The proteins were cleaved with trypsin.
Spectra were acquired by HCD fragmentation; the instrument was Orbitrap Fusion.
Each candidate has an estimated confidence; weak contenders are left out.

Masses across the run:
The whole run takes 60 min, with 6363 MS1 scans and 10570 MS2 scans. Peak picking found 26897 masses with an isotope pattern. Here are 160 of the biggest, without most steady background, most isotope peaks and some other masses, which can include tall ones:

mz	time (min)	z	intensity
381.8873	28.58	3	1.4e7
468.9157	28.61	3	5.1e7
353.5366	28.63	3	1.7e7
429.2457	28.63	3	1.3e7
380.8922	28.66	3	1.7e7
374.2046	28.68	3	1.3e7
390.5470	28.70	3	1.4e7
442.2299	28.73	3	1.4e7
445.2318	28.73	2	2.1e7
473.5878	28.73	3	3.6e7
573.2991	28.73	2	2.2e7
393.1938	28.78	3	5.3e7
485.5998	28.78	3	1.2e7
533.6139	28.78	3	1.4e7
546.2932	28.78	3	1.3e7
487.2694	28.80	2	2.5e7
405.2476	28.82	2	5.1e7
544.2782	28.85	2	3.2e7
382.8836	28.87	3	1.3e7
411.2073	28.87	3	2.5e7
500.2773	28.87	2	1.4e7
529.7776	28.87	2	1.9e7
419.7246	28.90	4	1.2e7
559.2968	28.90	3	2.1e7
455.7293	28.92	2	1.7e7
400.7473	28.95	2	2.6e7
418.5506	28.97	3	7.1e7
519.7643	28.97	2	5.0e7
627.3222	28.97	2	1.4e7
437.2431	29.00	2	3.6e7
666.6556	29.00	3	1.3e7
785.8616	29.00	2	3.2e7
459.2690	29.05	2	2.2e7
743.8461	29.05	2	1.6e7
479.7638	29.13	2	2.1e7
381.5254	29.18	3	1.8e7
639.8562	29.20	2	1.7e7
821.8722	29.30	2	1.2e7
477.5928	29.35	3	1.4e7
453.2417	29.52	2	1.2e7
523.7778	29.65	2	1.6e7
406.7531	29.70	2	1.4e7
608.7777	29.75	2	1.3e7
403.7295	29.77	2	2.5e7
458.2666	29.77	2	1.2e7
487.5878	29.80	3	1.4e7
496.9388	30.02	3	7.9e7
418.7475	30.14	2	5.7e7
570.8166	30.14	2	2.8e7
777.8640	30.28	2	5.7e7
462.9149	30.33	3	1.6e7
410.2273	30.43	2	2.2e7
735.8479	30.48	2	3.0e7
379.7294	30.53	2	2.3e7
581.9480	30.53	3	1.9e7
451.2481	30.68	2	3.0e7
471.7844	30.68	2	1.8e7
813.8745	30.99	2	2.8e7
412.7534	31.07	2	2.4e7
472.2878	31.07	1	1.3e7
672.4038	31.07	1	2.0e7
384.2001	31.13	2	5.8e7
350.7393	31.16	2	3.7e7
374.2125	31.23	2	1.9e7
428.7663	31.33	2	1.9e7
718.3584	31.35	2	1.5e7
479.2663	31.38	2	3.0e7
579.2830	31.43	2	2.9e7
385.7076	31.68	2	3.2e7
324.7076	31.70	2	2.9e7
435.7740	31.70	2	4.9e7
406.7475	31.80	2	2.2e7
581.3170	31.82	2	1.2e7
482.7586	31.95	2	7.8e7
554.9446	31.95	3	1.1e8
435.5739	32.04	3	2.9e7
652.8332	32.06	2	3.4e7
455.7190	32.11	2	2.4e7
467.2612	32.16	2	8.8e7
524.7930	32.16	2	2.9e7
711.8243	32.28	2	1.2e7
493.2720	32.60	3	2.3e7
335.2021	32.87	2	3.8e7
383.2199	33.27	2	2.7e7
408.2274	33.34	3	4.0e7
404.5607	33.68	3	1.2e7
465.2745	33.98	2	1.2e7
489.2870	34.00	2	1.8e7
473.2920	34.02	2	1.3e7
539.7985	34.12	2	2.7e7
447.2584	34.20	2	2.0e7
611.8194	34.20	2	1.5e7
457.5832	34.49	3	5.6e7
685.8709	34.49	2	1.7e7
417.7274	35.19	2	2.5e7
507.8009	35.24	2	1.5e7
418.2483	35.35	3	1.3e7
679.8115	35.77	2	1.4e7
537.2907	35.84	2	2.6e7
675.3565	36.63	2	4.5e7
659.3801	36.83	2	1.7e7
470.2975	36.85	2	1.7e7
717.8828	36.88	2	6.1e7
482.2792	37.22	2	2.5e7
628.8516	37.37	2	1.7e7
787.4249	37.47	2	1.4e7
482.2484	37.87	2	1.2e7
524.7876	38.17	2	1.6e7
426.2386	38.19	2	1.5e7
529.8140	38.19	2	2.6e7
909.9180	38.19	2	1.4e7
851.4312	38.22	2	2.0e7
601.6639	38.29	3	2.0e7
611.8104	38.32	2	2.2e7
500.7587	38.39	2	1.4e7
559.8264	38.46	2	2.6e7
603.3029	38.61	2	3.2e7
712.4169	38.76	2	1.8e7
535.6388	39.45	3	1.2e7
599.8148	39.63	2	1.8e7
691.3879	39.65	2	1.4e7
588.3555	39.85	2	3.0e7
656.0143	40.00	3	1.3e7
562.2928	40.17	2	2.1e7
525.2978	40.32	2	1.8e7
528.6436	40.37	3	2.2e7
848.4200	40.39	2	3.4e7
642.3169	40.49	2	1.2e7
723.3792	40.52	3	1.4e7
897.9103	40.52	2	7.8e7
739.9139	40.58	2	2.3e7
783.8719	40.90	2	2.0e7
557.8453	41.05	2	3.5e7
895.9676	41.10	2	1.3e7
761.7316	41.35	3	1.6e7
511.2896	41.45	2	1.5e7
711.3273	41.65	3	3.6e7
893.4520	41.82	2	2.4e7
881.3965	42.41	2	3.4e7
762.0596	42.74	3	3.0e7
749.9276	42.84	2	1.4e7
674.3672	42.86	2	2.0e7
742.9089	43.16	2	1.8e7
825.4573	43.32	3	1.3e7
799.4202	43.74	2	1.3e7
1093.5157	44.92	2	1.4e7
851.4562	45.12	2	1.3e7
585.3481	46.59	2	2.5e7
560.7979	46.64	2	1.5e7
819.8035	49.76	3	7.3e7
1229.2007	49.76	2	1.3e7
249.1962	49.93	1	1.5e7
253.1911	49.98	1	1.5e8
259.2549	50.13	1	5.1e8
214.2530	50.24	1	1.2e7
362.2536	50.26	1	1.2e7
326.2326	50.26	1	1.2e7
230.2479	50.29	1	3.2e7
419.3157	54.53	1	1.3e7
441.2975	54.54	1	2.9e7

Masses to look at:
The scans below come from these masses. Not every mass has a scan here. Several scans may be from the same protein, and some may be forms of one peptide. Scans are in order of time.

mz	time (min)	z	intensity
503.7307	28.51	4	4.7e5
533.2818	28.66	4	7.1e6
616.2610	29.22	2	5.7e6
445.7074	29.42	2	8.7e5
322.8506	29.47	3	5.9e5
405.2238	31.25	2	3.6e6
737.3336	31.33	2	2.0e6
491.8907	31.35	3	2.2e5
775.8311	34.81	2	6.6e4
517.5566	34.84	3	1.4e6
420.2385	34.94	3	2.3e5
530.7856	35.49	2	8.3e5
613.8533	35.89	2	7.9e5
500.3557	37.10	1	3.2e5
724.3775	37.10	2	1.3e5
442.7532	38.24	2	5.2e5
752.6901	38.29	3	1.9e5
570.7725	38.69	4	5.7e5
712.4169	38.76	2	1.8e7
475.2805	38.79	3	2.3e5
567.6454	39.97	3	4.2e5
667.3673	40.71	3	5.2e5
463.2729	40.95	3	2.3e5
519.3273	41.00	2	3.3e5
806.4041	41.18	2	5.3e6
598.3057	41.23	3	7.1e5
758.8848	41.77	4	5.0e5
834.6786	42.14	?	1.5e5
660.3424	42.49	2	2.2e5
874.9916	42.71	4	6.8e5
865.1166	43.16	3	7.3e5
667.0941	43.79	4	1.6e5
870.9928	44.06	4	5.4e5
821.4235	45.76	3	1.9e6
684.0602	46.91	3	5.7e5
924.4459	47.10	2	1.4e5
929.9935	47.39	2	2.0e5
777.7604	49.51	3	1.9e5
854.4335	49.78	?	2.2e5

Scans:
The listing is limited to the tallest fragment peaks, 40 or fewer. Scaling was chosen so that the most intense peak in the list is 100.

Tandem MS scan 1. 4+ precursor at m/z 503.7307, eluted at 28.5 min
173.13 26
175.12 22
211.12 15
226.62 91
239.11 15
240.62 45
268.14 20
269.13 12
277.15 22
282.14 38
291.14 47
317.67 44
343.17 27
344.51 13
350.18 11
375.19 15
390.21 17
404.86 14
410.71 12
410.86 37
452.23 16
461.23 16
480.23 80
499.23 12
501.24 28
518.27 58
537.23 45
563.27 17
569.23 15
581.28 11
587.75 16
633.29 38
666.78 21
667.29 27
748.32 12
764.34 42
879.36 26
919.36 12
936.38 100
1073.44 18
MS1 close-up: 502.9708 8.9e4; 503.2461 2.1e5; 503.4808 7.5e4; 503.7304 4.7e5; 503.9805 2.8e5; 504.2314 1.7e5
Peak assignments:
- y1+, 175.12
- b2-NH3+, 211.12
- internal HT, 239.11
- b4++, 240.62
- b5-H2O++, 282.14
- b5++, 291.14
- b3+, 343.17
- b7-H2O++, 375.19
- y3+, 390.21
- b8-H2O++, 410.71
- a4+, 452.23
- b9-H2O++, 461.23
- b4+, 480.23
- prec-H2O++++, 499.23
- y4-NH3+, 501.24
- y4+, 518.27
- y9++, 537.23
- b5-H2O+, 563.27
- b5+, 581.28
- y10++, 587.75
- y5+, 633.29
- y12++, 666.78
- y12++ iso1, 667.29
- y6+, 764.34
- y7+, 879.36
- y8-NH3+, 919.36
- y8+, 936.38
- y9+, 1073.44
Putative peptide: ARDHTVSATHGDMDQNTR, 0.99

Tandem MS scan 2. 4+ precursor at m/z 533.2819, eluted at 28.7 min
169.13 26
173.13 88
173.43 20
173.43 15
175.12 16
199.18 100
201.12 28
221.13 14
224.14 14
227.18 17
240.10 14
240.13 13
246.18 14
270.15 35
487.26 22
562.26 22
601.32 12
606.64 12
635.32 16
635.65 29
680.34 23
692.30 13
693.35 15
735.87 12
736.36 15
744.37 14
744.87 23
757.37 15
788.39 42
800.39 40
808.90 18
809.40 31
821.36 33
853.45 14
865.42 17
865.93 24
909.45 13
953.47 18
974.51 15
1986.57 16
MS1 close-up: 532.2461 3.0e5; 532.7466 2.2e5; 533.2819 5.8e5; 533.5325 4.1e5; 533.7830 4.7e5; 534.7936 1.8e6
Peak assignments:
- a2+, 199.18
- b2+, 227.18
- y2+, 246.18
- y9++, 487.26
- y17+++, 635.32
- y17+++ iso1, 635.65
- y12++, 680.34
- y13-NH3++, 735.87
- y13-NH3++ iso1, 736.36
- y13++, 744.37
- y7+, 788.39
- y14-NH3++, 800.39
- y14++, 808.90
- y14++ iso1, 809.40
Putative peptide: ILSSIEQKEEGKGNEQNVK, 0.90

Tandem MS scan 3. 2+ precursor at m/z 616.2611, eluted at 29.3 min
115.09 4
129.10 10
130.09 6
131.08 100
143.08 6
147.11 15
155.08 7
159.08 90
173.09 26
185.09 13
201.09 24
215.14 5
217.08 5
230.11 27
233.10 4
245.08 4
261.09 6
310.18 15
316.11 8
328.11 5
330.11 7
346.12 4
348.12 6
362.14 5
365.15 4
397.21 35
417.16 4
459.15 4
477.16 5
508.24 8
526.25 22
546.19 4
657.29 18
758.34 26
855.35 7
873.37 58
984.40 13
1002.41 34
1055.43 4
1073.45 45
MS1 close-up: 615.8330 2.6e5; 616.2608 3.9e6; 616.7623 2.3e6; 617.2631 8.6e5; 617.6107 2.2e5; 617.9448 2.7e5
Peak assignments:
- internal AA-CO, 115.09
- y1-H2O+, 129.10
- y1-NH3+, 130.09
- a2+, 131.08
- internal AA, 143.08
- y1+, 147.11
- b2+, 159.08
- internal AE-CO, 173.09
- internal AE, 201.09
- internal DT, 217.08
- b3+, 230.11
- internal ED, 245.08
- y2+, 310.18
- internal AED, 316.11
- internal EDT-H2O, 328.11
- internal M(ox)EA-H2O, 330.11
- internal EDT, 346.12
- internal M(ox)EA, 348.12
- internal AEDT, 417.16
- y5+, 657.29
- y6+, 758.34
- y7-H2O+, 855.35
- y7+, 873.37
- y8-H2O+, 984.40
- y8+, 1002.41
- y9-H2O+, 1055.43
- y9+, 1073.45
Putative peptide: SAAEDTM(ox)EAYK, 0.99

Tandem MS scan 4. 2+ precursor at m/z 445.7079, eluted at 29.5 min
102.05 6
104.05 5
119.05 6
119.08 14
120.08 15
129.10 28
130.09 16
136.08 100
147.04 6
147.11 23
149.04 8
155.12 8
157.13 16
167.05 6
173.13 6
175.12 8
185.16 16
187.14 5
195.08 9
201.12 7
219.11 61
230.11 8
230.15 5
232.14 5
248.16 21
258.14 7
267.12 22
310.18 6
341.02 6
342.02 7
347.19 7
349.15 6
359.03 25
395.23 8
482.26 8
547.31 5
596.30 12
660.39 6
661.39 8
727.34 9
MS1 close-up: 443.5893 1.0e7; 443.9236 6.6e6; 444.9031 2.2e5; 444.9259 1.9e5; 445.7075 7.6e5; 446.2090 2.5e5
Peak assignments:
- immonium M, 104.05
- immonium F, 120.08
- y1-H2O+, 129.10
- y1-NH3+, 130.09
- immonium Y, 136.08
- y1+, 147.11
- y2-H2O+, 230.15
- y2+, 248.16
- a2+, 267.12
- internal NSF, 349.15
- y3+, 395.23
- y4+, 482.26
- y5+, 596.30
- y6+, 727.34
Putative peptide: YMNSFTK, 0.99

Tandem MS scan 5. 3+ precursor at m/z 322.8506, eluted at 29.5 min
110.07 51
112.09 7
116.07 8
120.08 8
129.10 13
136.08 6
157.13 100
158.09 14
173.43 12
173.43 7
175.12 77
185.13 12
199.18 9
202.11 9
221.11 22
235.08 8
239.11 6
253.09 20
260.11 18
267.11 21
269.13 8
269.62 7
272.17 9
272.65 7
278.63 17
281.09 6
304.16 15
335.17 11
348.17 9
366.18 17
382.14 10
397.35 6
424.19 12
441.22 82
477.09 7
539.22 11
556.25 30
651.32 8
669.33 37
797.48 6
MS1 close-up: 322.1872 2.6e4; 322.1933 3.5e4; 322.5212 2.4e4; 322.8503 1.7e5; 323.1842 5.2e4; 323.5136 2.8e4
Peak assignments:
- immonium H, 110.07
- immonium R-NH3, 112.09
- a2+, 157.13
- y1-NH3+, 158.09
- y1+, 175.12
- b2+, 185.13
- y3++, 221.11
- internal HE-CO, 239.11
- internal DH, 253.09
- internal HE, 267.11
- y4-H2O++, 269.62
- y4++, 278.63
- y2+, 304.16
- y5++, 335.17
- internal IDH, 366.18
- internal DHE, 382.14
- y3-NH3+, 424.19
- y3+, 441.22
- y4-NH3+, 539.22
- y4+, 556.25
- y5-H2O+, 651.32
- y5+, 669.33
Putative peptide: IAIIDHER, 0.50; or IAILDHER, 0.50

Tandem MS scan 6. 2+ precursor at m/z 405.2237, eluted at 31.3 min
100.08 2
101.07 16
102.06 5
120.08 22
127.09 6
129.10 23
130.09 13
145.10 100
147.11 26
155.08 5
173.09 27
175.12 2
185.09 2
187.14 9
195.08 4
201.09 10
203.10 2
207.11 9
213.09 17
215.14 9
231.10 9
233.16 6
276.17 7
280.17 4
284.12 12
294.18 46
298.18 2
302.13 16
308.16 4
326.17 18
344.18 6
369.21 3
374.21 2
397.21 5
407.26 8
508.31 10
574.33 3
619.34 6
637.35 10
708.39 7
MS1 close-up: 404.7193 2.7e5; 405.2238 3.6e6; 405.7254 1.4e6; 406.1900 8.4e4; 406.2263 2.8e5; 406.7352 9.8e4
Peak assignments:
- immonium E, 102.06
- immonium F, 120.08
- y1-H2O+, 129.10
- y1-NH3+, 130.09
- a2+, 145.10
- y1+, 147.11
- b2-H2O+, 155.08
- b2+, 173.09
- internal TL-CO, 187.14
- internal AE, 201.09
- internal ET-CO, 203.10
- internal ET-H2O, 213.09
- internal TL, 215.14
- internal ET, 231.10
- y2-H2O+, 276.17
- b3-H2O+, 284.12
- y2+, 294.18
- b3+, 302.13
- internal ETL-H2O, 326.17
- internal ETL, 344.18
- y3+, 407.26
- y4+, 508.31
- y5-H2O+, 619.34
- y5+, 637.35
- y6+, 708.39
Putative peptide: TAETLFK, 0.99

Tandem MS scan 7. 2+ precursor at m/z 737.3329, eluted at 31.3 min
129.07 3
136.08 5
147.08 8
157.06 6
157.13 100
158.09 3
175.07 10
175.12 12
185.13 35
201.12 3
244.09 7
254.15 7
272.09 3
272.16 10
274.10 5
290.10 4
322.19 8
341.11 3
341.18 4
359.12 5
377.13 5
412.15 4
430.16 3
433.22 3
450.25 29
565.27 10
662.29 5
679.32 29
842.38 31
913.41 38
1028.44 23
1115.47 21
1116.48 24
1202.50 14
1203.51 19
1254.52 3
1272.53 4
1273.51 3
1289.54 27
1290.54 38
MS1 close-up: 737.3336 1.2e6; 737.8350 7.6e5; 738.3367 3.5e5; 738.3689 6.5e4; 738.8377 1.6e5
Peak assignments:
- immonium Y, 136.08
- internal SS-CO, 147.08
- internal SS-H2O, 157.06
- a2+, 157.13
- y1-NH3+, 158.09
- internal SS, 175.07
- y1+, 175.12
- b2+, 185.13
- internal IS, 201.12
- internal DQ, 244.09
- b3-H2O+, 254.15
- internal SSD-H2O, 272.09
- b3+, 272.16
- internal SDA, 274.10
- internal SSD, 290.10
- y2+, 322.19
- b4-H2O+, 341.18
- internal SSSD, 377.13
- y3-NH3+, 433.22
- y3+, 450.25
- y4+, 565.27
- y5-NH3+, 662.29
- y5+, 679.32
- y6+, 842.38
- y7+, 913.41
- y8+, 1028.44
- y9+, 1115.47
- y9+ iso1, 1116.48
- y10+, 1202.50
- y10+ iso1, 1203.51
- y11+, 1289.54
- y11+ iso1, 1290.54
Putative peptide: AISSSDAYNDQFR, 0.99

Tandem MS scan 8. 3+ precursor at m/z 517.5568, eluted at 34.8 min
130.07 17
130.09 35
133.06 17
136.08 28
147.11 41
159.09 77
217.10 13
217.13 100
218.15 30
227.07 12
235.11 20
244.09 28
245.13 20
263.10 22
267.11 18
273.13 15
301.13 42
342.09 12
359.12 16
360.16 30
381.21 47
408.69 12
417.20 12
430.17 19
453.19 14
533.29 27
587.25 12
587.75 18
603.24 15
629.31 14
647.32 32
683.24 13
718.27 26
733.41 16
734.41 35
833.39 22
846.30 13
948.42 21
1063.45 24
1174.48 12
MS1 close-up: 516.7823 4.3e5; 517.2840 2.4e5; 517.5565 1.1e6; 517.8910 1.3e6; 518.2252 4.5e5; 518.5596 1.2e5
Peak assignments:
- y1-NH3+, 130.09
- immonium Y, 136.08
- y1+, 147.11
- immonium W, 159.09
- a2+, 217.13
- y2+, 218.15
- internal YA, 235.11
- internal DQ, 244.09
- b2+, 245.13
- internal FD, 263.10
- internal EH, 267.11
- internal HY-CO, 273.13
- internal HY, 301.13
- internal DQD, 359.12
- b3+, 360.16
- y3+, 381.21
- y6-NH3++, 408.69
- y6++, 417.20
- internal EHY, 430.17
- internal WEH, 453.19
- y9-H2O++, 587.25
- y9-NH3++, 587.75
- b5+, 603.24
- y5-H2O+, 629.31
- y5+, 647.32
- b6+, 718.27
- y6+, 833.39
- y7+, 948.42
- y8+, 1063.45
- y9-NH3+, 1174.48
Putative peptide: PFDQDDWEHYAK, 0.99

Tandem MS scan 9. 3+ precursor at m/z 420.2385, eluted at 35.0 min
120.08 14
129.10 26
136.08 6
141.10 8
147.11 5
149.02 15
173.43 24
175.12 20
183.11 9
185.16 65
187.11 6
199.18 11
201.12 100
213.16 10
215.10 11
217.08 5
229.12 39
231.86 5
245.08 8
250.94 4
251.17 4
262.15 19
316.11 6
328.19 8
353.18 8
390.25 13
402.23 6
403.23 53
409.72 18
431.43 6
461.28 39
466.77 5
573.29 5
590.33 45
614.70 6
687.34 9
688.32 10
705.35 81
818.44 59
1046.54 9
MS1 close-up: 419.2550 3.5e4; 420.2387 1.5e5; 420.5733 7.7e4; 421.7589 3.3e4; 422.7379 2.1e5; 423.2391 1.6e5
Peak assignments:
- y1+, 175.12
- a2+, 185.16
- internal VD-CO, 187.11
- internal DL-CO, 201.12
- b2+, 213.16
- internal VD, 215.10
- internal DE-CO, 217.08
- internal DL, 229.12
- internal DE, 245.08
- y2+, 262.15
- internal DEA, 316.11
- b3+, 328.19
- y6++, 353.18
- y3+, 390.25
- y7++, 409.72
- y4+, 461.28
- y5+, 590.33
- y6-H2O+, 687.34
- y6-NH3+, 688.32
- y6+, 705.35
- y7+, 818.44
- y9+, 1046.54
Putative peptide: LVDLLDEAKSR, 0.99

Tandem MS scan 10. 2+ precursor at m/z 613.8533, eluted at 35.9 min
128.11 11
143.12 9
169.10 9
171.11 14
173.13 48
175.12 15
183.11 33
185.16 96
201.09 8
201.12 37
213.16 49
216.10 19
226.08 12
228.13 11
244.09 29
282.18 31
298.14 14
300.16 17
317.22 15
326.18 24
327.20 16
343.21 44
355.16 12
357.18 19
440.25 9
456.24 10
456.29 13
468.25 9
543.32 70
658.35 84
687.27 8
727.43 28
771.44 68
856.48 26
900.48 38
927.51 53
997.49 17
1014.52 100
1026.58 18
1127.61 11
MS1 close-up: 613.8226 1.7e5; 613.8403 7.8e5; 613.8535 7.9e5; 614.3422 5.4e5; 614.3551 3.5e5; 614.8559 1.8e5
Peak assignments:
- a2+, 173.13
- b2-H2O+, 183.11
- b2+, 201.12
- b3-H2O+, 282.18
- internal PAE, 298.14
- internal VAE, 300.16
- y3+, 317.22
- internal PAEG, 355.16
- internal PAEGL, 468.25
- y7+, 727.43
- y8+, 856.48
- y9+, 927.51
- y10+, 1026.58
Putative peptide: VTVAEIPAEGLK, 0.99

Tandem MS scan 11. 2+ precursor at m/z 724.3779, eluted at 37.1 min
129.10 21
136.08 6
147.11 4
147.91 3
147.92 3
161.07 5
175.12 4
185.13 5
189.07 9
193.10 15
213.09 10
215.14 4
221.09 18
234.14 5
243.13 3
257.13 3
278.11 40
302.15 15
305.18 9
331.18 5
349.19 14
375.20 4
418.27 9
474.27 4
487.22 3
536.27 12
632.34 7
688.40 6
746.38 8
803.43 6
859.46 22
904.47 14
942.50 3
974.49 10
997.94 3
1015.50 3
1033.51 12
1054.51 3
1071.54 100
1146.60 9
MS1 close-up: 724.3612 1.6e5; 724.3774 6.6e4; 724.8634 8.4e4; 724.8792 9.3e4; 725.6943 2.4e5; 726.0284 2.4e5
Peak assignments:
- y1-H2O+, 129.10
- y1+, 147.11
- a2+, 161.07
- b2+, 189.07
- y2+, 234.14
- b3+, 302.15
- y3+, 305.18
- y4+, 418.27
- y7+, 688.40
- y8+, 803.43
- y9+, 904.47
- y10-H2O+, 1015.50
- y10+, 1033.51
- y11+, 1146.60
Putative peptide: GMILETDGNVIASK, 0.99

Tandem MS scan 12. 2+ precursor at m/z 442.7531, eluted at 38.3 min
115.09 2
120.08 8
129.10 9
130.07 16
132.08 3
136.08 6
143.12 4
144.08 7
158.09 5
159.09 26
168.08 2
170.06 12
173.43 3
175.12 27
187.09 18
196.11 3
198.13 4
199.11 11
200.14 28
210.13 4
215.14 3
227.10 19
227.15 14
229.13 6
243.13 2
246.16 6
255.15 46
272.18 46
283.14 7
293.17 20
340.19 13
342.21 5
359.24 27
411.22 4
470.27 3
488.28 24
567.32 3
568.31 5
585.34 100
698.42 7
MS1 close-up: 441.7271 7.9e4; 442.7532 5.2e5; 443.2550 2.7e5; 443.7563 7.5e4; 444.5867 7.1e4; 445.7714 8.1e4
Peak assignments:
- y1-NH3+, 158.09
- immonium W, 159.09
- y1+, 175.12
- internal PE-CO, 199.11
- internal EL-CO, 215.14
- internal PE, 227.10
- y2-NH3+, 229.13
- internal EL, 243.13
- y2+, 246.16
- a2+, 272.18
- y5++, 293.17
- internal LPE, 340.19
- y3-NH3+, 342.21
- y3+, 359.24
- internal PELA, 411.22
- y4-H2O+, 470.27
- y4+, 488.28
- y5-H2O+, 567.32
- y5-NH3+, 568.31
- y5+, 585.34
- y6+, 698.42
Putative peptide: WLPELAR, 0.25; or WIPEIAR, 0.25; or WIPELAR, 0.25; or WLPEIAR, 0.25

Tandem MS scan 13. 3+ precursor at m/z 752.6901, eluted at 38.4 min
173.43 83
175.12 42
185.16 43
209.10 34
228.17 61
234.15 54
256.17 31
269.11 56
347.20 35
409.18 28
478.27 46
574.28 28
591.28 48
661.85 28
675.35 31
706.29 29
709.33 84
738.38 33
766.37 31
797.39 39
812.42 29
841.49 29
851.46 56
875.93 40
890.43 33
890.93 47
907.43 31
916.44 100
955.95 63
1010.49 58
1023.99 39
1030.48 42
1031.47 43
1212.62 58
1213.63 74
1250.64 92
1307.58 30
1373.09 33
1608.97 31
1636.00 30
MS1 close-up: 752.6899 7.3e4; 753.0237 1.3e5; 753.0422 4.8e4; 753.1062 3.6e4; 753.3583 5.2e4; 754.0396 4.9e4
Peak assignments:
- y1+, 175.12
- b2+, 209.10
- y3+, 347.20
- b4+, 409.18
- y5+, 591.28
- y6+, 706.29
- b7+, 709.33
- y8+, 916.44
- y9+, 1030.48
- y9+ iso1, 1031.47
Putative peptide: AHAESVNLQFENPLDEN(deam)TAR, 0.90

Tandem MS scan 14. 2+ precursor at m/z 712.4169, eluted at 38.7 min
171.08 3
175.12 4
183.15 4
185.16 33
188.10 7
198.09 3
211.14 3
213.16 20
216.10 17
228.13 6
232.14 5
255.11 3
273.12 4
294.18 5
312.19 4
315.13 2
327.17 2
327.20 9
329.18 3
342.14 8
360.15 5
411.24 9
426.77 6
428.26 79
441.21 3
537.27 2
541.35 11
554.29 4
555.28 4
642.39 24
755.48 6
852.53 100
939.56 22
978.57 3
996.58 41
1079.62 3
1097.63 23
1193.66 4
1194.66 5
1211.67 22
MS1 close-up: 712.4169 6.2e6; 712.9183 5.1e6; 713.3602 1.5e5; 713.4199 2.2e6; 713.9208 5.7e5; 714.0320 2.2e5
Peak assignments:
- y1+, 175.12
- internal PI-CO, 183.15
- a2+, 185.16
- internal NT-CO, 188.10
- internal NT-H2O, 198.09
- internal PI, 211.14
- b2+, 213.16
- internal NT, 216.10
- internal LN, 228.13
- y2+, 232.14
- internal NTG-H2O, 255.11
- internal NTG, 273.12
- internal PIT-H2O, 294.18
- internal PIT, 312.19
- b3+, 327.20
- internal LNT, 329.18
- internal NTGS, 360.15
- y4-NH3+, 411.24
- y8++, 426.77
- y4+, 428.26
- y5+, 541.35
- b6-H2O+, 554.29
- b6-NH3+, 555.28
- y6+, 642.39
- y7+, 755.48
- y8+, 852.53
- y9+, 939.56
- y11-H2O+, 1079.62
- y11+, 1097.63
- y12-H2O+, 1193.66
- y12-NH3+, 1194.66
- y12+, 1211.67
Putative peptide: VLNTGSPITIPVGR, 0.99

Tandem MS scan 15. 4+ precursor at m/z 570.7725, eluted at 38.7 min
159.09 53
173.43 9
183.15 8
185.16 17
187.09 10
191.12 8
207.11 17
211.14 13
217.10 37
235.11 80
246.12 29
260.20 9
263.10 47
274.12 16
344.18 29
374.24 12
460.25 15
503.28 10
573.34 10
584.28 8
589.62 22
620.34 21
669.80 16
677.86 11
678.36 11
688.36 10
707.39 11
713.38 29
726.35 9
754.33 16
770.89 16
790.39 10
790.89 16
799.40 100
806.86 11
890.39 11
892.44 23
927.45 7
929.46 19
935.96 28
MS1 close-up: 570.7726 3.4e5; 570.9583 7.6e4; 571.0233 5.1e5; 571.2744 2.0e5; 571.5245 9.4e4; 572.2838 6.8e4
Peak assignments:
- immonium W, 159.09
- a2+, 235.11
- internal SW-CO, 246.12
- y2+, 260.20
- b2+, 263.10
- internal SW, 274.12
- internal TLE, 344.18
- y3+, 374.24
- y4+, 503.28
- y10++, 620.34
- y11++, 677.86
- y11++ iso1, 678.36
- y12++, 713.38
- y13++, 770.89
- y14-H2O++, 790.39
- y14-NH3++, 790.89
- y14++, 799.40
- y15++, 892.44
- y16-NH3++, 927.45
- y16++, 935.96
Putative peptide: FDFSWGDADTHRQTLENLK, 0.99

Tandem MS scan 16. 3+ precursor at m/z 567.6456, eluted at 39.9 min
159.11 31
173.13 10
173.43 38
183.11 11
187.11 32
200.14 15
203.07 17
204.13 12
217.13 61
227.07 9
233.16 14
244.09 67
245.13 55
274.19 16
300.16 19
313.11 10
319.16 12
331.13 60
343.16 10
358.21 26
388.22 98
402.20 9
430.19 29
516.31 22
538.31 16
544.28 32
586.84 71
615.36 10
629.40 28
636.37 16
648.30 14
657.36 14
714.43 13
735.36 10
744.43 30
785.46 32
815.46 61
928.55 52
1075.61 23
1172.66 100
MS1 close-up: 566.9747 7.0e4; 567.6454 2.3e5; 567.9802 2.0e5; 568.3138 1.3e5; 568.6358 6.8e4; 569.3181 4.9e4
Peak assignments:
- a2+, 159.11
- b2+, 187.11
- internal SD, 203.07
- y2+, 204.13
- internal PF-CO, 217.13
- internal DQ, 244.09
- internal PF, 245.13
- internal LAD, 300.16
- internal SDQ-H2O, 313.11
- internal SDQ, 331.13
- internal DQV, 343.16
- internal PFL, 358.21
- y4+, 388.22
- a4+, 402.20
- b4+, 430.19
- y5+, 516.31
- y10++, 538.31
- internal PFLAD, 544.28
- y11++, 586.84
- y6+, 629.40
- y12++, 636.37
- b12++, 657.36
- y7+, 744.43
- y8+, 815.46
- y9+, 928.55
- y10+, 1075.61
- y11+, 1172.66
Putative peptide: VSDQVPFLADLKPSGK, 0.99

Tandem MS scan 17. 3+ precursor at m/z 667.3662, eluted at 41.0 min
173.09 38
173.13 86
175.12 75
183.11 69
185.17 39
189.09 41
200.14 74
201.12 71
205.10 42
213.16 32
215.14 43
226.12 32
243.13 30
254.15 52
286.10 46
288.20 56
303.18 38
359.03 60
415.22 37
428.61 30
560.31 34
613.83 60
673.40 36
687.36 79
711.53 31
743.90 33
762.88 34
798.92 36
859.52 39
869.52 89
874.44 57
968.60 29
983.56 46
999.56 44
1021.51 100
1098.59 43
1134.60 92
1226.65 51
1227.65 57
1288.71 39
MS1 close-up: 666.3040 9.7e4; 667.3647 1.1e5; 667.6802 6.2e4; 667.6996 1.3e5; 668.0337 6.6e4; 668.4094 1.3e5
Peak assignments:
- internal TA, 173.09
- a2+, 173.13
- y1+, 175.12
- b2-H2O+, 183.11
- internal VL-CO, 185.17
- b2+, 201.12
- internal FG, 205.10
- internal VL, 213.16
- internal EL-CO, 215.14
- internal EL, 243.13
- b3-H2O+, 254.15
- y2+, 303.18
- internal TAEL, 415.22
- y4+, 560.31
- y11++, 613.83
- y5+, 673.40
- y12++, 687.36
- y13++, 743.90
- y7+, 869.52
- y8+, 983.56
- y9+, 1098.59
- y11+, 1226.65
- y11+ iso1, 1227.65
Putative peptide: VTAELLFGADNPVLKEQR, 0.99

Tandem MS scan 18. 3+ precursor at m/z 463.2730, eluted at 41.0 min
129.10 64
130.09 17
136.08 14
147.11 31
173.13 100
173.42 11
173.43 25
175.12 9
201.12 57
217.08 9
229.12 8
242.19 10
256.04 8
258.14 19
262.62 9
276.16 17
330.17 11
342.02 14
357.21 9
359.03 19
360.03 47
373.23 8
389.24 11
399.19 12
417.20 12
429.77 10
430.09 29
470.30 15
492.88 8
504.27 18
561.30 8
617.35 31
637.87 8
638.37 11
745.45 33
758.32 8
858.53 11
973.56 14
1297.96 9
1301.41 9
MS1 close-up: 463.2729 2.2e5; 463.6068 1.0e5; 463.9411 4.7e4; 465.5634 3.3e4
Peak assignments:
- y1-H2O+, 129.10
- y1-NH3+, 130.09
- y1+, 147.11
- a2+, 173.13
- b2+, 201.12
- internal TD, 217.08
- internal DI, 229.12
- internal IK, 242.19
- y2-H2O+, 258.14
- y2+, 276.16
- internal LTD, 330.17
- internal DIK, 357.21
- y6++, 373.23
- y3+, 389.24
- internal SLTD, 417.20
- y7++, 429.77
- internal IKVE, 470.30
- y5+, 617.35
- y11++, 637.87
- y11++ iso1, 638.37
- y6+, 745.45
- y7+, 858.53
- y8+, 973.56
Putative peptide: LSLTDIKVEIEK, 0.99

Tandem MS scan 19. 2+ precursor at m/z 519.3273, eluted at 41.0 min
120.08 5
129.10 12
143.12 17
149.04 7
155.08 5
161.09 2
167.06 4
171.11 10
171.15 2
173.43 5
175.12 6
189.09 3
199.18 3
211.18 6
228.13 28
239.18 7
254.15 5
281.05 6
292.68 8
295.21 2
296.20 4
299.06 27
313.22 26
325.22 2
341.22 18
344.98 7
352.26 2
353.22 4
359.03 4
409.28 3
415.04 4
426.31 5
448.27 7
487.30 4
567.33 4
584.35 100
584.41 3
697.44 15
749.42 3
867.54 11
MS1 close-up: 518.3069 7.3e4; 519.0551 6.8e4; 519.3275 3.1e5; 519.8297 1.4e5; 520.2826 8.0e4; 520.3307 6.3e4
Peak assignments:
- a2+, 143.12
- internal PG, 155.08
- b2+, 171.11
- y1+, 175.12
- b3+, 228.13
- internal PGV, 254.15
- y6++, 292.68
- a4+, 313.22
- b4+, 341.22
- internal PGVV, 353.22
- y5+, 487.30
- y6-NH3+, 567.33
- y6+, 584.35
- y7+, 697.44
- y9+, 867.54
Putative peptide: GLGLIPGVVGR, 0.95

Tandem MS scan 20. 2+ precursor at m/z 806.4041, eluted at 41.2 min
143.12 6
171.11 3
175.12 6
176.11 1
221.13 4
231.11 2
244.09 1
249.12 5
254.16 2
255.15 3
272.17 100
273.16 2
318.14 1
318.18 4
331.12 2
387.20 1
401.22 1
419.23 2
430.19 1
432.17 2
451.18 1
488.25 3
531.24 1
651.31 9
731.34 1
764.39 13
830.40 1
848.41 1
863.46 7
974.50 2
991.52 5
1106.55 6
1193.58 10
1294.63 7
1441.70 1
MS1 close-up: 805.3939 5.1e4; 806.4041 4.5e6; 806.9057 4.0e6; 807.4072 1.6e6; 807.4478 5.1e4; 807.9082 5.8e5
Peak assignments:
- a2+, 143.12
- b2+, 171.11
- y1+, 175.12
- internal FT-CO, 221.13
- internal FT-H2O, 231.11
- internal DQ, 244.09
- internal FT, 249.12
- y2-H2O+, 254.16
- y2-NH3+, 255.15
- y2+, 272.17
- b3+, 318.18
- internal SDQ, 331.12
- y3+, 387.20
- b4-H2O+, 401.22
- b4+, 419.23
- internal SDQV, 430.19
- internal TSDQ, 432.17
- internal FTSD, 451.18
- y4+, 488.25
- y5+, 651.31
- b7-H2O+, 731.34
- y6+, 764.39
- b8-H2O+, 830.40
- b8+, 848.41
- y7+, 863.46
- y8-NH3+, 974.50
- y8+, 991.52
- y9+, 1106.55
- y10+, 1193.58
- y11+, 1294.63
- y12+, 1441.70
Putative peptide: GLFTSDQVLYTDPR, 0.99

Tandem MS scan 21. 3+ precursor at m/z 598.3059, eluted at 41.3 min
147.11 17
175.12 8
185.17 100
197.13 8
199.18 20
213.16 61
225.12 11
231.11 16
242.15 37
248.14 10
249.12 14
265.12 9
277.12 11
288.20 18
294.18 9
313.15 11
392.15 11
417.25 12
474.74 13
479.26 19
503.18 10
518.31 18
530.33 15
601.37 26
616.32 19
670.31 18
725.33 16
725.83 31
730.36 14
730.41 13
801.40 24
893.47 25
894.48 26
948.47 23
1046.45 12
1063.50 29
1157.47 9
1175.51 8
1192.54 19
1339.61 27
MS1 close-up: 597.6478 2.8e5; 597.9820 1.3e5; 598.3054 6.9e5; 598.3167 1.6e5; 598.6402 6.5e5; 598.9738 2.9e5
Peak assignments:
- y1+, 147.11
- a2+, 185.17
- b2+, 213.16
- internal IQ, 242.15
- internal FE-CO, 249.12
- internal FE, 277.12
- y2+, 294.18
- internal FED, 392.15
- y8++, 474.74
- y4+, 479.26
- b5+, 601.37
- y5+, 616.32
- y11++, 670.31
- y12-H2O++, 725.33
- y12-NH3++, 725.83
- y6+, 730.36
- b6+, 730.41
- y7+, 801.40
- y8+, 948.47
- y9+, 1063.50
- y10-NH3+, 1175.51
- y10+, 1192.54
- y11+, 1339.61
Putative peptide: VLIQFEDFANHNAFK, 0.99

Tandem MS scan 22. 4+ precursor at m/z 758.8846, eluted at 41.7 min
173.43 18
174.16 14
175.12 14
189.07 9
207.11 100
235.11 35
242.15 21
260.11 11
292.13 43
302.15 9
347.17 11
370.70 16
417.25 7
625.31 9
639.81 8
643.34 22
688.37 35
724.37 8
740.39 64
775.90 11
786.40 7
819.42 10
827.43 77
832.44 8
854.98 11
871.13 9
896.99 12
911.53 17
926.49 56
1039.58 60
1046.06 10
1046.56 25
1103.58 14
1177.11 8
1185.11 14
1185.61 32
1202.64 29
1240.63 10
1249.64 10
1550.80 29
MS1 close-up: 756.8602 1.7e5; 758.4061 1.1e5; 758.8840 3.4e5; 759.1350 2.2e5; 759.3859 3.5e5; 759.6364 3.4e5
Peak assignments:
- y1+, 175.12
- internal GM, 189.07
- a2+, 207.11
- b2+, 235.11
- internal LQ, 242.15
- internal AGM, 260.11
- b3+, 292.13
- internal GML, 302.15
- y6++, 370.70
- y3+, 417.25
- internal PNHYL, 625.31
- y5+, 643.34
- y6+, 740.39
- y13++, 775.90
- y7+, 827.43
- y14++, 832.44
- y8+, 926.49
- y9+, 1039.58
- y18++, 1046.06
- y18++ iso1, 1046.56
- y19++, 1103.58
- y20++, 1185.11
- y10-NH3+, 1185.61
- y10+, 1202.64
- y21-NH3++, 1240.63
- y13+, 1550.80
Putative peptide: YAGMLQYDGELKLPNHYLVSPPEIER, 0.99

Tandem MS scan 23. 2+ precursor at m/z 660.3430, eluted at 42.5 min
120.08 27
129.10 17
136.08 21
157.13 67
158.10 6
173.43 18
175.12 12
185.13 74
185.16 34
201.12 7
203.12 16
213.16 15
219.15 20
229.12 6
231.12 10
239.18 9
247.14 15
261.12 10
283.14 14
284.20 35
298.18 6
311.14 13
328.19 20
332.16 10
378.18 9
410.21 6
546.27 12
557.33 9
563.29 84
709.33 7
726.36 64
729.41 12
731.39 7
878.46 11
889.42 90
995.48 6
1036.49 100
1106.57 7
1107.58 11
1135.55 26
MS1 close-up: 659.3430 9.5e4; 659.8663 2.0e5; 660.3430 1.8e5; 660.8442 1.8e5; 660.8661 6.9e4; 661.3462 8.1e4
Peak assignments:
- immonium F, 120.08
- immonium Y, 136.08
- a2+, 157.13
- y1+, 175.12
- b2+, 185.13
- internal VF-CO, 219.15
- internal VF, 247.14
- internal YP, 261.12
- internal FY-CO, 283.14
- b3+, 284.20
- internal FY, 311.14
- internal PYA, 332.16
- internal VFY, 410.21
- y5-NH3+, 546.27
- y5+, 563.29
- y6-NH3+, 709.33
- y6+, 726.36
- y7+, 889.42
- y8+, 1036.49
- y9+, 1135.55
Putative peptide: ALVFYYPYAGR, 0.99
Likely interfering peptide: VIDLFSSPDVVK [z=2] - b2+ 213.16, b3+ 328.19, y5+ 557.33, y7+ 731.39, y8+ 878.46, y10+ 1106.57

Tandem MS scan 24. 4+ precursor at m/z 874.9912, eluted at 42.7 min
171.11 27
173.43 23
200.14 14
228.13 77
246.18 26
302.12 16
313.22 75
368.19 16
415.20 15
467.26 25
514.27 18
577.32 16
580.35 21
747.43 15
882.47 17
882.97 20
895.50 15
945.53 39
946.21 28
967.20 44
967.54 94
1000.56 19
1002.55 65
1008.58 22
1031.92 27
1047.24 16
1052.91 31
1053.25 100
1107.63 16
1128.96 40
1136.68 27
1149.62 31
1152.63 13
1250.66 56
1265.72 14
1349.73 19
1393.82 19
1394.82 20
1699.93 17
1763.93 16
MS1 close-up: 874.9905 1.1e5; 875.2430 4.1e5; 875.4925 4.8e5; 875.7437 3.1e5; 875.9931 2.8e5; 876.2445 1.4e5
Peak assignments:
- b2+, 171.11
- a3+, 200.14
- b3+, 228.13
- y2+, 246.18
- internal PGM(ox), 302.12
- internal PGM(ox)L, 415.20
- internal PGM(ox)LV, 514.27
- y5+, 577.32
- b7-H2O+, 580.35
- y7+, 747.43
- y17++, 882.47
- y17++ iso1, 882.97
- y9+, 945.53
- y28+++, 967.20
- y28+++ iso1, 967.54
- y10+, 1002.55
- y31+++, 1052.91
- y31+++ iso1, 1053.25
- y11+, 1149.62
- y12+, 1250.66
- y13+, 1349.73
- y17-CH4SO+, 1699.93
- y17+, 1763.93
Putative peptide: IGGIGTVPVGRVETGVLKPGM(ox)LVTFGPTGLTTEVK, 0.90

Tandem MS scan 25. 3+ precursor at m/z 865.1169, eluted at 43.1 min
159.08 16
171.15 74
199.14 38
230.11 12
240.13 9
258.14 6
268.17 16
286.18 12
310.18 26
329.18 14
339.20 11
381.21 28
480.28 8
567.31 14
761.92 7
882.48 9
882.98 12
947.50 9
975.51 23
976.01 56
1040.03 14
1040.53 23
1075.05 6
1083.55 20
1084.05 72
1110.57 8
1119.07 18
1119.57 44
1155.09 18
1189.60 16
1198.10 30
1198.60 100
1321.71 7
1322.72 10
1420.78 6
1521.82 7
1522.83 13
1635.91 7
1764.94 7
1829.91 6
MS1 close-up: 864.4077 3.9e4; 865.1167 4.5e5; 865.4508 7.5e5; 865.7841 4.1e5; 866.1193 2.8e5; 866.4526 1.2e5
Peak assignments:
- y2+, 310.18
- y3+, 381.21
- y4+, 480.28
- y5+, 567.31
- y13++, 761.92
- y15++, 882.98
- y11+, 1322.72
- y13+, 1522.83
- y14+, 1635.91
- y15+, 1764.94
Putative peptide: VAEAVDKDELTVEERN(deam)LLSVAYK as its M+1 isotope, 0.60; or VAEAVDKDELTVEERNLLSVAYK as its M+2 isotope, 0.30

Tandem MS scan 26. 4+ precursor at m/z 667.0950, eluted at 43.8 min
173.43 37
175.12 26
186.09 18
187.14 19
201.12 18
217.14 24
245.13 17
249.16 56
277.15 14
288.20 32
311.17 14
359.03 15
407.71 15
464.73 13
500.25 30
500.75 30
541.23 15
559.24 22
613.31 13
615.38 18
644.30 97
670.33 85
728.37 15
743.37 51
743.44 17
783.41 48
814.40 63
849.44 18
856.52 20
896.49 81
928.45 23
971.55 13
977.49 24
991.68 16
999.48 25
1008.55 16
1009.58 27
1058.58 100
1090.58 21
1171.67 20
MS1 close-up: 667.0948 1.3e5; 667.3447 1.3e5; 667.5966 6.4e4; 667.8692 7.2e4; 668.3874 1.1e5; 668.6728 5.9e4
Peak assignments:
- y1+, 175.12
- internal AN, 186.09
- b8++, 407.71
- b9++, 464.73
- b10++, 500.25
- b10++ iso1, 500.75
- y5+, 613.31
- b6+, 644.30
- y6+, 670.33
- b7+, 743.37
- y7+, 783.41
- b8+, 814.40
- y8+, 896.49
- b9+, 928.45
- b10+, 999.48
- y9+, 1009.58
Putative peptide: RAEATDVANAVLDGSDAILLGAETHR, 0.90

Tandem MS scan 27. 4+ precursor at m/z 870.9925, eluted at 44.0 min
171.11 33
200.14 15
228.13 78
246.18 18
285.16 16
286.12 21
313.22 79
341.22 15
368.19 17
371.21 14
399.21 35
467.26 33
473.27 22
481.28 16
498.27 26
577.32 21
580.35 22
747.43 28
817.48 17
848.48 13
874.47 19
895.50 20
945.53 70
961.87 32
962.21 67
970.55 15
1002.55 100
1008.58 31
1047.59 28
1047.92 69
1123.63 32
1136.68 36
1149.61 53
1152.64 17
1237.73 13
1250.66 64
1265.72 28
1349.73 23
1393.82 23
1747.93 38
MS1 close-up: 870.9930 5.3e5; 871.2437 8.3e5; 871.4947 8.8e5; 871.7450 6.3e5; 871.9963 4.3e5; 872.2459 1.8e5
Relative to scan 24, the neutral mass is about 15.99 Da lighter. The peaks in common include that scan's y2+, y5+, y7+, y9+, y10+, y11+, y12+ and y13+. Shifted by that mass, divided by the ion's charge: scan 24's y17+ to 1747.93, y17++ to 874.47, y28+++ to 961.87, y31+++ to 1047.59.
Peak assignments:
- b2+, 171.11
- a3+, 200.14
- b3+, 228.13
- y2+, 246.18
- internal GGIG, 285.16
- internal PGM, 286.12
- a4+, 313.22
- b4+, 341.22
- internal PGML, 399.21
- y9++, 473.27
- b6-H2O+, 481.28
- internal PGMLV, 498.27
- y5+, 577.32
- b7-H2O+, 580.35
- y7+, 747.43
- y8+, 848.48
- y17++, 874.47
- y9+, 945.53
- y28+++, 961.87
- y28+++ iso1, 962.21
- y10+, 1002.55
- y31+++, 1047.59
- y31+++ iso1, 1047.92
- y22++, 1123.63
- y11+, 1149.61
- y12+, 1250.66
- y13+, 1349.73
- y17+, 1747.93
Putative peptide: IGGIGTVPVGRVETGVLKPGMLVTFGPTGLTTEVK, 0.90

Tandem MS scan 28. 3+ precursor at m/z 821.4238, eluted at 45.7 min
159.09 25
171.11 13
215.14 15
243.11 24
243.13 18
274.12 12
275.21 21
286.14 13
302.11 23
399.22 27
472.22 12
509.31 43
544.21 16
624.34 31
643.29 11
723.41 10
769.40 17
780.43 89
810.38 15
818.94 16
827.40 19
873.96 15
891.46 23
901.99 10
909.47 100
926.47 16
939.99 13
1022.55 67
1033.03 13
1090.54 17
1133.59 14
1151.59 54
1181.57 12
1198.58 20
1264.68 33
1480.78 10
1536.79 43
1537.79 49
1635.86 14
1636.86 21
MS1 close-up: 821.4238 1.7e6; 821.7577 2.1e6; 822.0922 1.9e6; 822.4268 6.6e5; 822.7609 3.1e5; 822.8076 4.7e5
Peak assignments:
- immonium W, 159.09
- b2+, 171.11
- internal LE-CO, 215.14
- internal NQ, 243.11
- internal LE, 243.13
- internal DW-CO, 274.12
- y2+, 275.21
- internal GID, 286.14
- internal DW, 302.11
- b4+, 399.22
- internal GIDW, 472.22
- y4+, 509.31
- internal DWNQ, 544.21
- y11-NH3++, 624.34
- b7-NH3+, 810.38
- b7+, 827.40
- y16-NH3++, 873.96
- b8+, 926.47
- y9+, 1022.55
- y10-H2O+, 1133.59
- y10+, 1151.59
- b11-NH3+, 1181.57
- b11+, 1198.58
- y11+, 1264.68
- y14+, 1536.79
- y14+ iso1, 1537.79
- y15+, 1635.86
- y15+ iso1, 1636.86
Putative peptide: LGIDWNQVGSQLEVEGVESFKK, 0.90

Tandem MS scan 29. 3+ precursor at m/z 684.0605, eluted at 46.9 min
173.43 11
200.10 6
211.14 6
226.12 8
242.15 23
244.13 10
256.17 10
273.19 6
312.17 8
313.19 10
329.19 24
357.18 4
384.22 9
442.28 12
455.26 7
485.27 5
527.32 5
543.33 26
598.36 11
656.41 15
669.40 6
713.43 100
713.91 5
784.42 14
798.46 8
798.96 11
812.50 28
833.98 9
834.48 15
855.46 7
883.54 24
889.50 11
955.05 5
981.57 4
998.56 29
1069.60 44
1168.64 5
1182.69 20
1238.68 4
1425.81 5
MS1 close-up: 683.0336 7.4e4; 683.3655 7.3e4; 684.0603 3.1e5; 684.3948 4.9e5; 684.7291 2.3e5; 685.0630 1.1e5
Peak assignments:
- internal QA, 200.10
- internal LQ, 242.15
- internal DK, 244.13
- b3+, 256.17
- y3-NH3+, 312.17
- internal ALQ, 313.19
- y3+, 329.19
- internal AGID, 357.18
- b4+, 384.22
- y4+, 442.28
- b5+, 455.26
- y5+, 543.33
- y6+, 656.41
- y7+, 713.43
- y16++, 798.46
- y16++ iso1, 798.96
- y8+, 812.50
- y17++, 833.98
- y17++ iso1, 834.48
- y9+, 883.54
- y18-NH3++, 889.50
- b10+, 981.57
- y10+, 998.56
- y11+, 1069.60
- y12+, 1182.69
- b13+, 1238.68
- y14+, 1425.81
Putative peptide: AALQAGIDKLADAVGLTLGPR, 0.99

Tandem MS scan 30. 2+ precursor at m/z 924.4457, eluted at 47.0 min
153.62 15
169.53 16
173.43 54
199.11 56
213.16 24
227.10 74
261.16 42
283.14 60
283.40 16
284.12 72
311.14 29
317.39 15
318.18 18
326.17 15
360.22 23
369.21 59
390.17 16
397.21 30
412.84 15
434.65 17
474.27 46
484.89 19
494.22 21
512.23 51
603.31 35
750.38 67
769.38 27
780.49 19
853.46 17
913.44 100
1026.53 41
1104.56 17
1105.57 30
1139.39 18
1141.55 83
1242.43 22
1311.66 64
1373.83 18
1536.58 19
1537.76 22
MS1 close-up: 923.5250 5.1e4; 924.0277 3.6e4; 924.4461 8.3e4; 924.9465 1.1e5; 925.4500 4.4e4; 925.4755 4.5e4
Peak assignments:
- internal PE-CO, 199.11
- internal PE, 227.10
- y3+, 261.16
- a2+, 283.14
- internal PEG, 284.12
- b2+, 311.14
- y4+, 360.22
- internal PEGI, 397.21
- y5+, 474.27
- internal PEGID, 512.23
- y6+, 603.31
- y7+, 750.38
- y14++, 769.38
- y8+, 913.44
- y9+, 1026.53
- y10+, 1141.55
- y12+, 1311.66
- y14+, 1537.76
Putative peptide: YFPEGIDIYFENVGGK, 0.99

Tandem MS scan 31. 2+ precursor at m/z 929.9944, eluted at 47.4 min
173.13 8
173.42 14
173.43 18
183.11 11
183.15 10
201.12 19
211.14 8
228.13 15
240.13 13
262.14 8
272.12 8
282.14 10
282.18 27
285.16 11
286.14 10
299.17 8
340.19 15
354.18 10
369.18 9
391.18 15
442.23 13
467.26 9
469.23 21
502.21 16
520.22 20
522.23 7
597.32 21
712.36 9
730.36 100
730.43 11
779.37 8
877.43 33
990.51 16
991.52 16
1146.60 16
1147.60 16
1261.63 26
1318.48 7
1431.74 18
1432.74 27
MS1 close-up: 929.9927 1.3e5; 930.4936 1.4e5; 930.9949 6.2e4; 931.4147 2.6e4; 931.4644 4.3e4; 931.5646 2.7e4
Peak assignments:
- a2+, 173.13
- b2-H2O+, 183.11
- internal PL-CO, 183.15
- b2+, 201.12
- internal PL, 211.14
- internal VQ, 228.13
- y2+, 262.14
- internal DGV, 272.12
- b3-H2O+, 282.18
- internal VQG, 285.16
- internal GID, 286.14
- internal QGI, 299.17
- internal PLE, 340.19
- y3+, 391.18
- b5-H2O+, 467.26
- internal PLEE, 469.23
- y4-H2O+, 502.21
- y4+, 520.22
- internal PLEEK, 597.32
- y6-H2O+, 712.36
- y6+, 730.36
- y7+, 877.43
- y8+, 990.51
- y8+ iso1, 991.52
- y10+, 1146.60
- y10+ iso1, 1147.60
- y11+, 1261.63
- y13+, 1431.74
- y13+ iso1, 1432.74
Putative peptide: ISVQGIDGVLFPLEEKD, 0.99

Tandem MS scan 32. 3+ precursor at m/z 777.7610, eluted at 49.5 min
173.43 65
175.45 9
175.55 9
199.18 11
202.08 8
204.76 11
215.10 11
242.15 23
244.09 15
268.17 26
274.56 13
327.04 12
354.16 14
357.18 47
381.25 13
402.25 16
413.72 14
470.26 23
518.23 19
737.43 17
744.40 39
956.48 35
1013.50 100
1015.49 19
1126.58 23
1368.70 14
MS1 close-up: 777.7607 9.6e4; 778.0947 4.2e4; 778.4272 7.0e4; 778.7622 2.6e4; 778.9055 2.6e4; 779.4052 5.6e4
Peak assignments:
- b2+, 242.15
- internal QD, 244.09
- internal LPG, 268.17
- b3+, 357.18
- internal ILPG, 381.25
- y3+, 402.25
- b4+, 470.26
- y6+, 744.40
- y8+, 956.48
- y9+, 1013.50
- y10+, 1126.58
Putative peptide: LQDILPGIINQLGPDNLDNLR, 0.99

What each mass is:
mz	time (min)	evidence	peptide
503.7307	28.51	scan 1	ARDHTVSATHGDMDQNTR
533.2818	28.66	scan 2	ILSSIEQKEEGKGNEQNVK
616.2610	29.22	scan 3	SAAEDTM(ox)EAYK
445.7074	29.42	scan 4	YMNSFTK
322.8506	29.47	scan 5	IAIIDHER (I or L uncertain)
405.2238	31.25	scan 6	TAETLFK
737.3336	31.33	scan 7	AISSSDAYNDQFR
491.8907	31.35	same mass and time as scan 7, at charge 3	AISSSDAYNDQFR
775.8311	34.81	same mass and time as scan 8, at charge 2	PFDQDDWEHYAK
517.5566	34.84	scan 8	PFDQDDWEHYAK
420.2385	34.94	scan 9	LVDLLDEAKSR
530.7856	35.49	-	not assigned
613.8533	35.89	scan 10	VTVAEIPAEGLK
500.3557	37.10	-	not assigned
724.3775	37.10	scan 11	GMILETDGNVIASK
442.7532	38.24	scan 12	WLPELAR (I or L uncertain)
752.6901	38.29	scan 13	AHAESVNLQFENPLDEN(deam)TAR
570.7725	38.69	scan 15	FDFSWGDADTHRQTLENLK
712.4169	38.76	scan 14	VLNTGSPITIPVGR
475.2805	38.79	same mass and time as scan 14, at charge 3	VLNTGSPITIPVGR
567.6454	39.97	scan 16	VSDQVPFLADLKPSGK
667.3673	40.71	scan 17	VTAELLFGADNPVLKEQR
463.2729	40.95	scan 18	LSLTDIKVEIEK
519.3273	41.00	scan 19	GLGLIPGVVGR
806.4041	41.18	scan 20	GLFTSDQVLYTDPR
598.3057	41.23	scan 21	VLIQFEDFANHNAFK
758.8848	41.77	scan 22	YAGMLQYDGELKLPNHYLVSPPEIER
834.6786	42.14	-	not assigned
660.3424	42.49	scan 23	ALVFYYPYAGR
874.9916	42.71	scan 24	IGGIGTVPVGRVETGVLKPGM(ox)LVTFGPTGLTTEVK
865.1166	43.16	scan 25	VAEAVDKDELTVEERN(deam)LLSVAYK as its M+1 isotope (uncertain)
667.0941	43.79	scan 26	RAEATDVANAVLDGSDAILLGAETHR
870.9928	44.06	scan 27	IGGIGTVPVGRVETGVLKPGMLVTFGPTGLTTEVK
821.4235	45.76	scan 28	LGIDWNQVGSQLEVEGVESFKK
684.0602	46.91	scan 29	AALQAGIDKLADAVGLTLGPR
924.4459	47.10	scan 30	YFPEGIDIYFENVGGK
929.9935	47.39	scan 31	ISVQGIDGVLFPLEEKD
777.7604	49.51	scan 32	LQDILPGIINQLGPDNLDNLR
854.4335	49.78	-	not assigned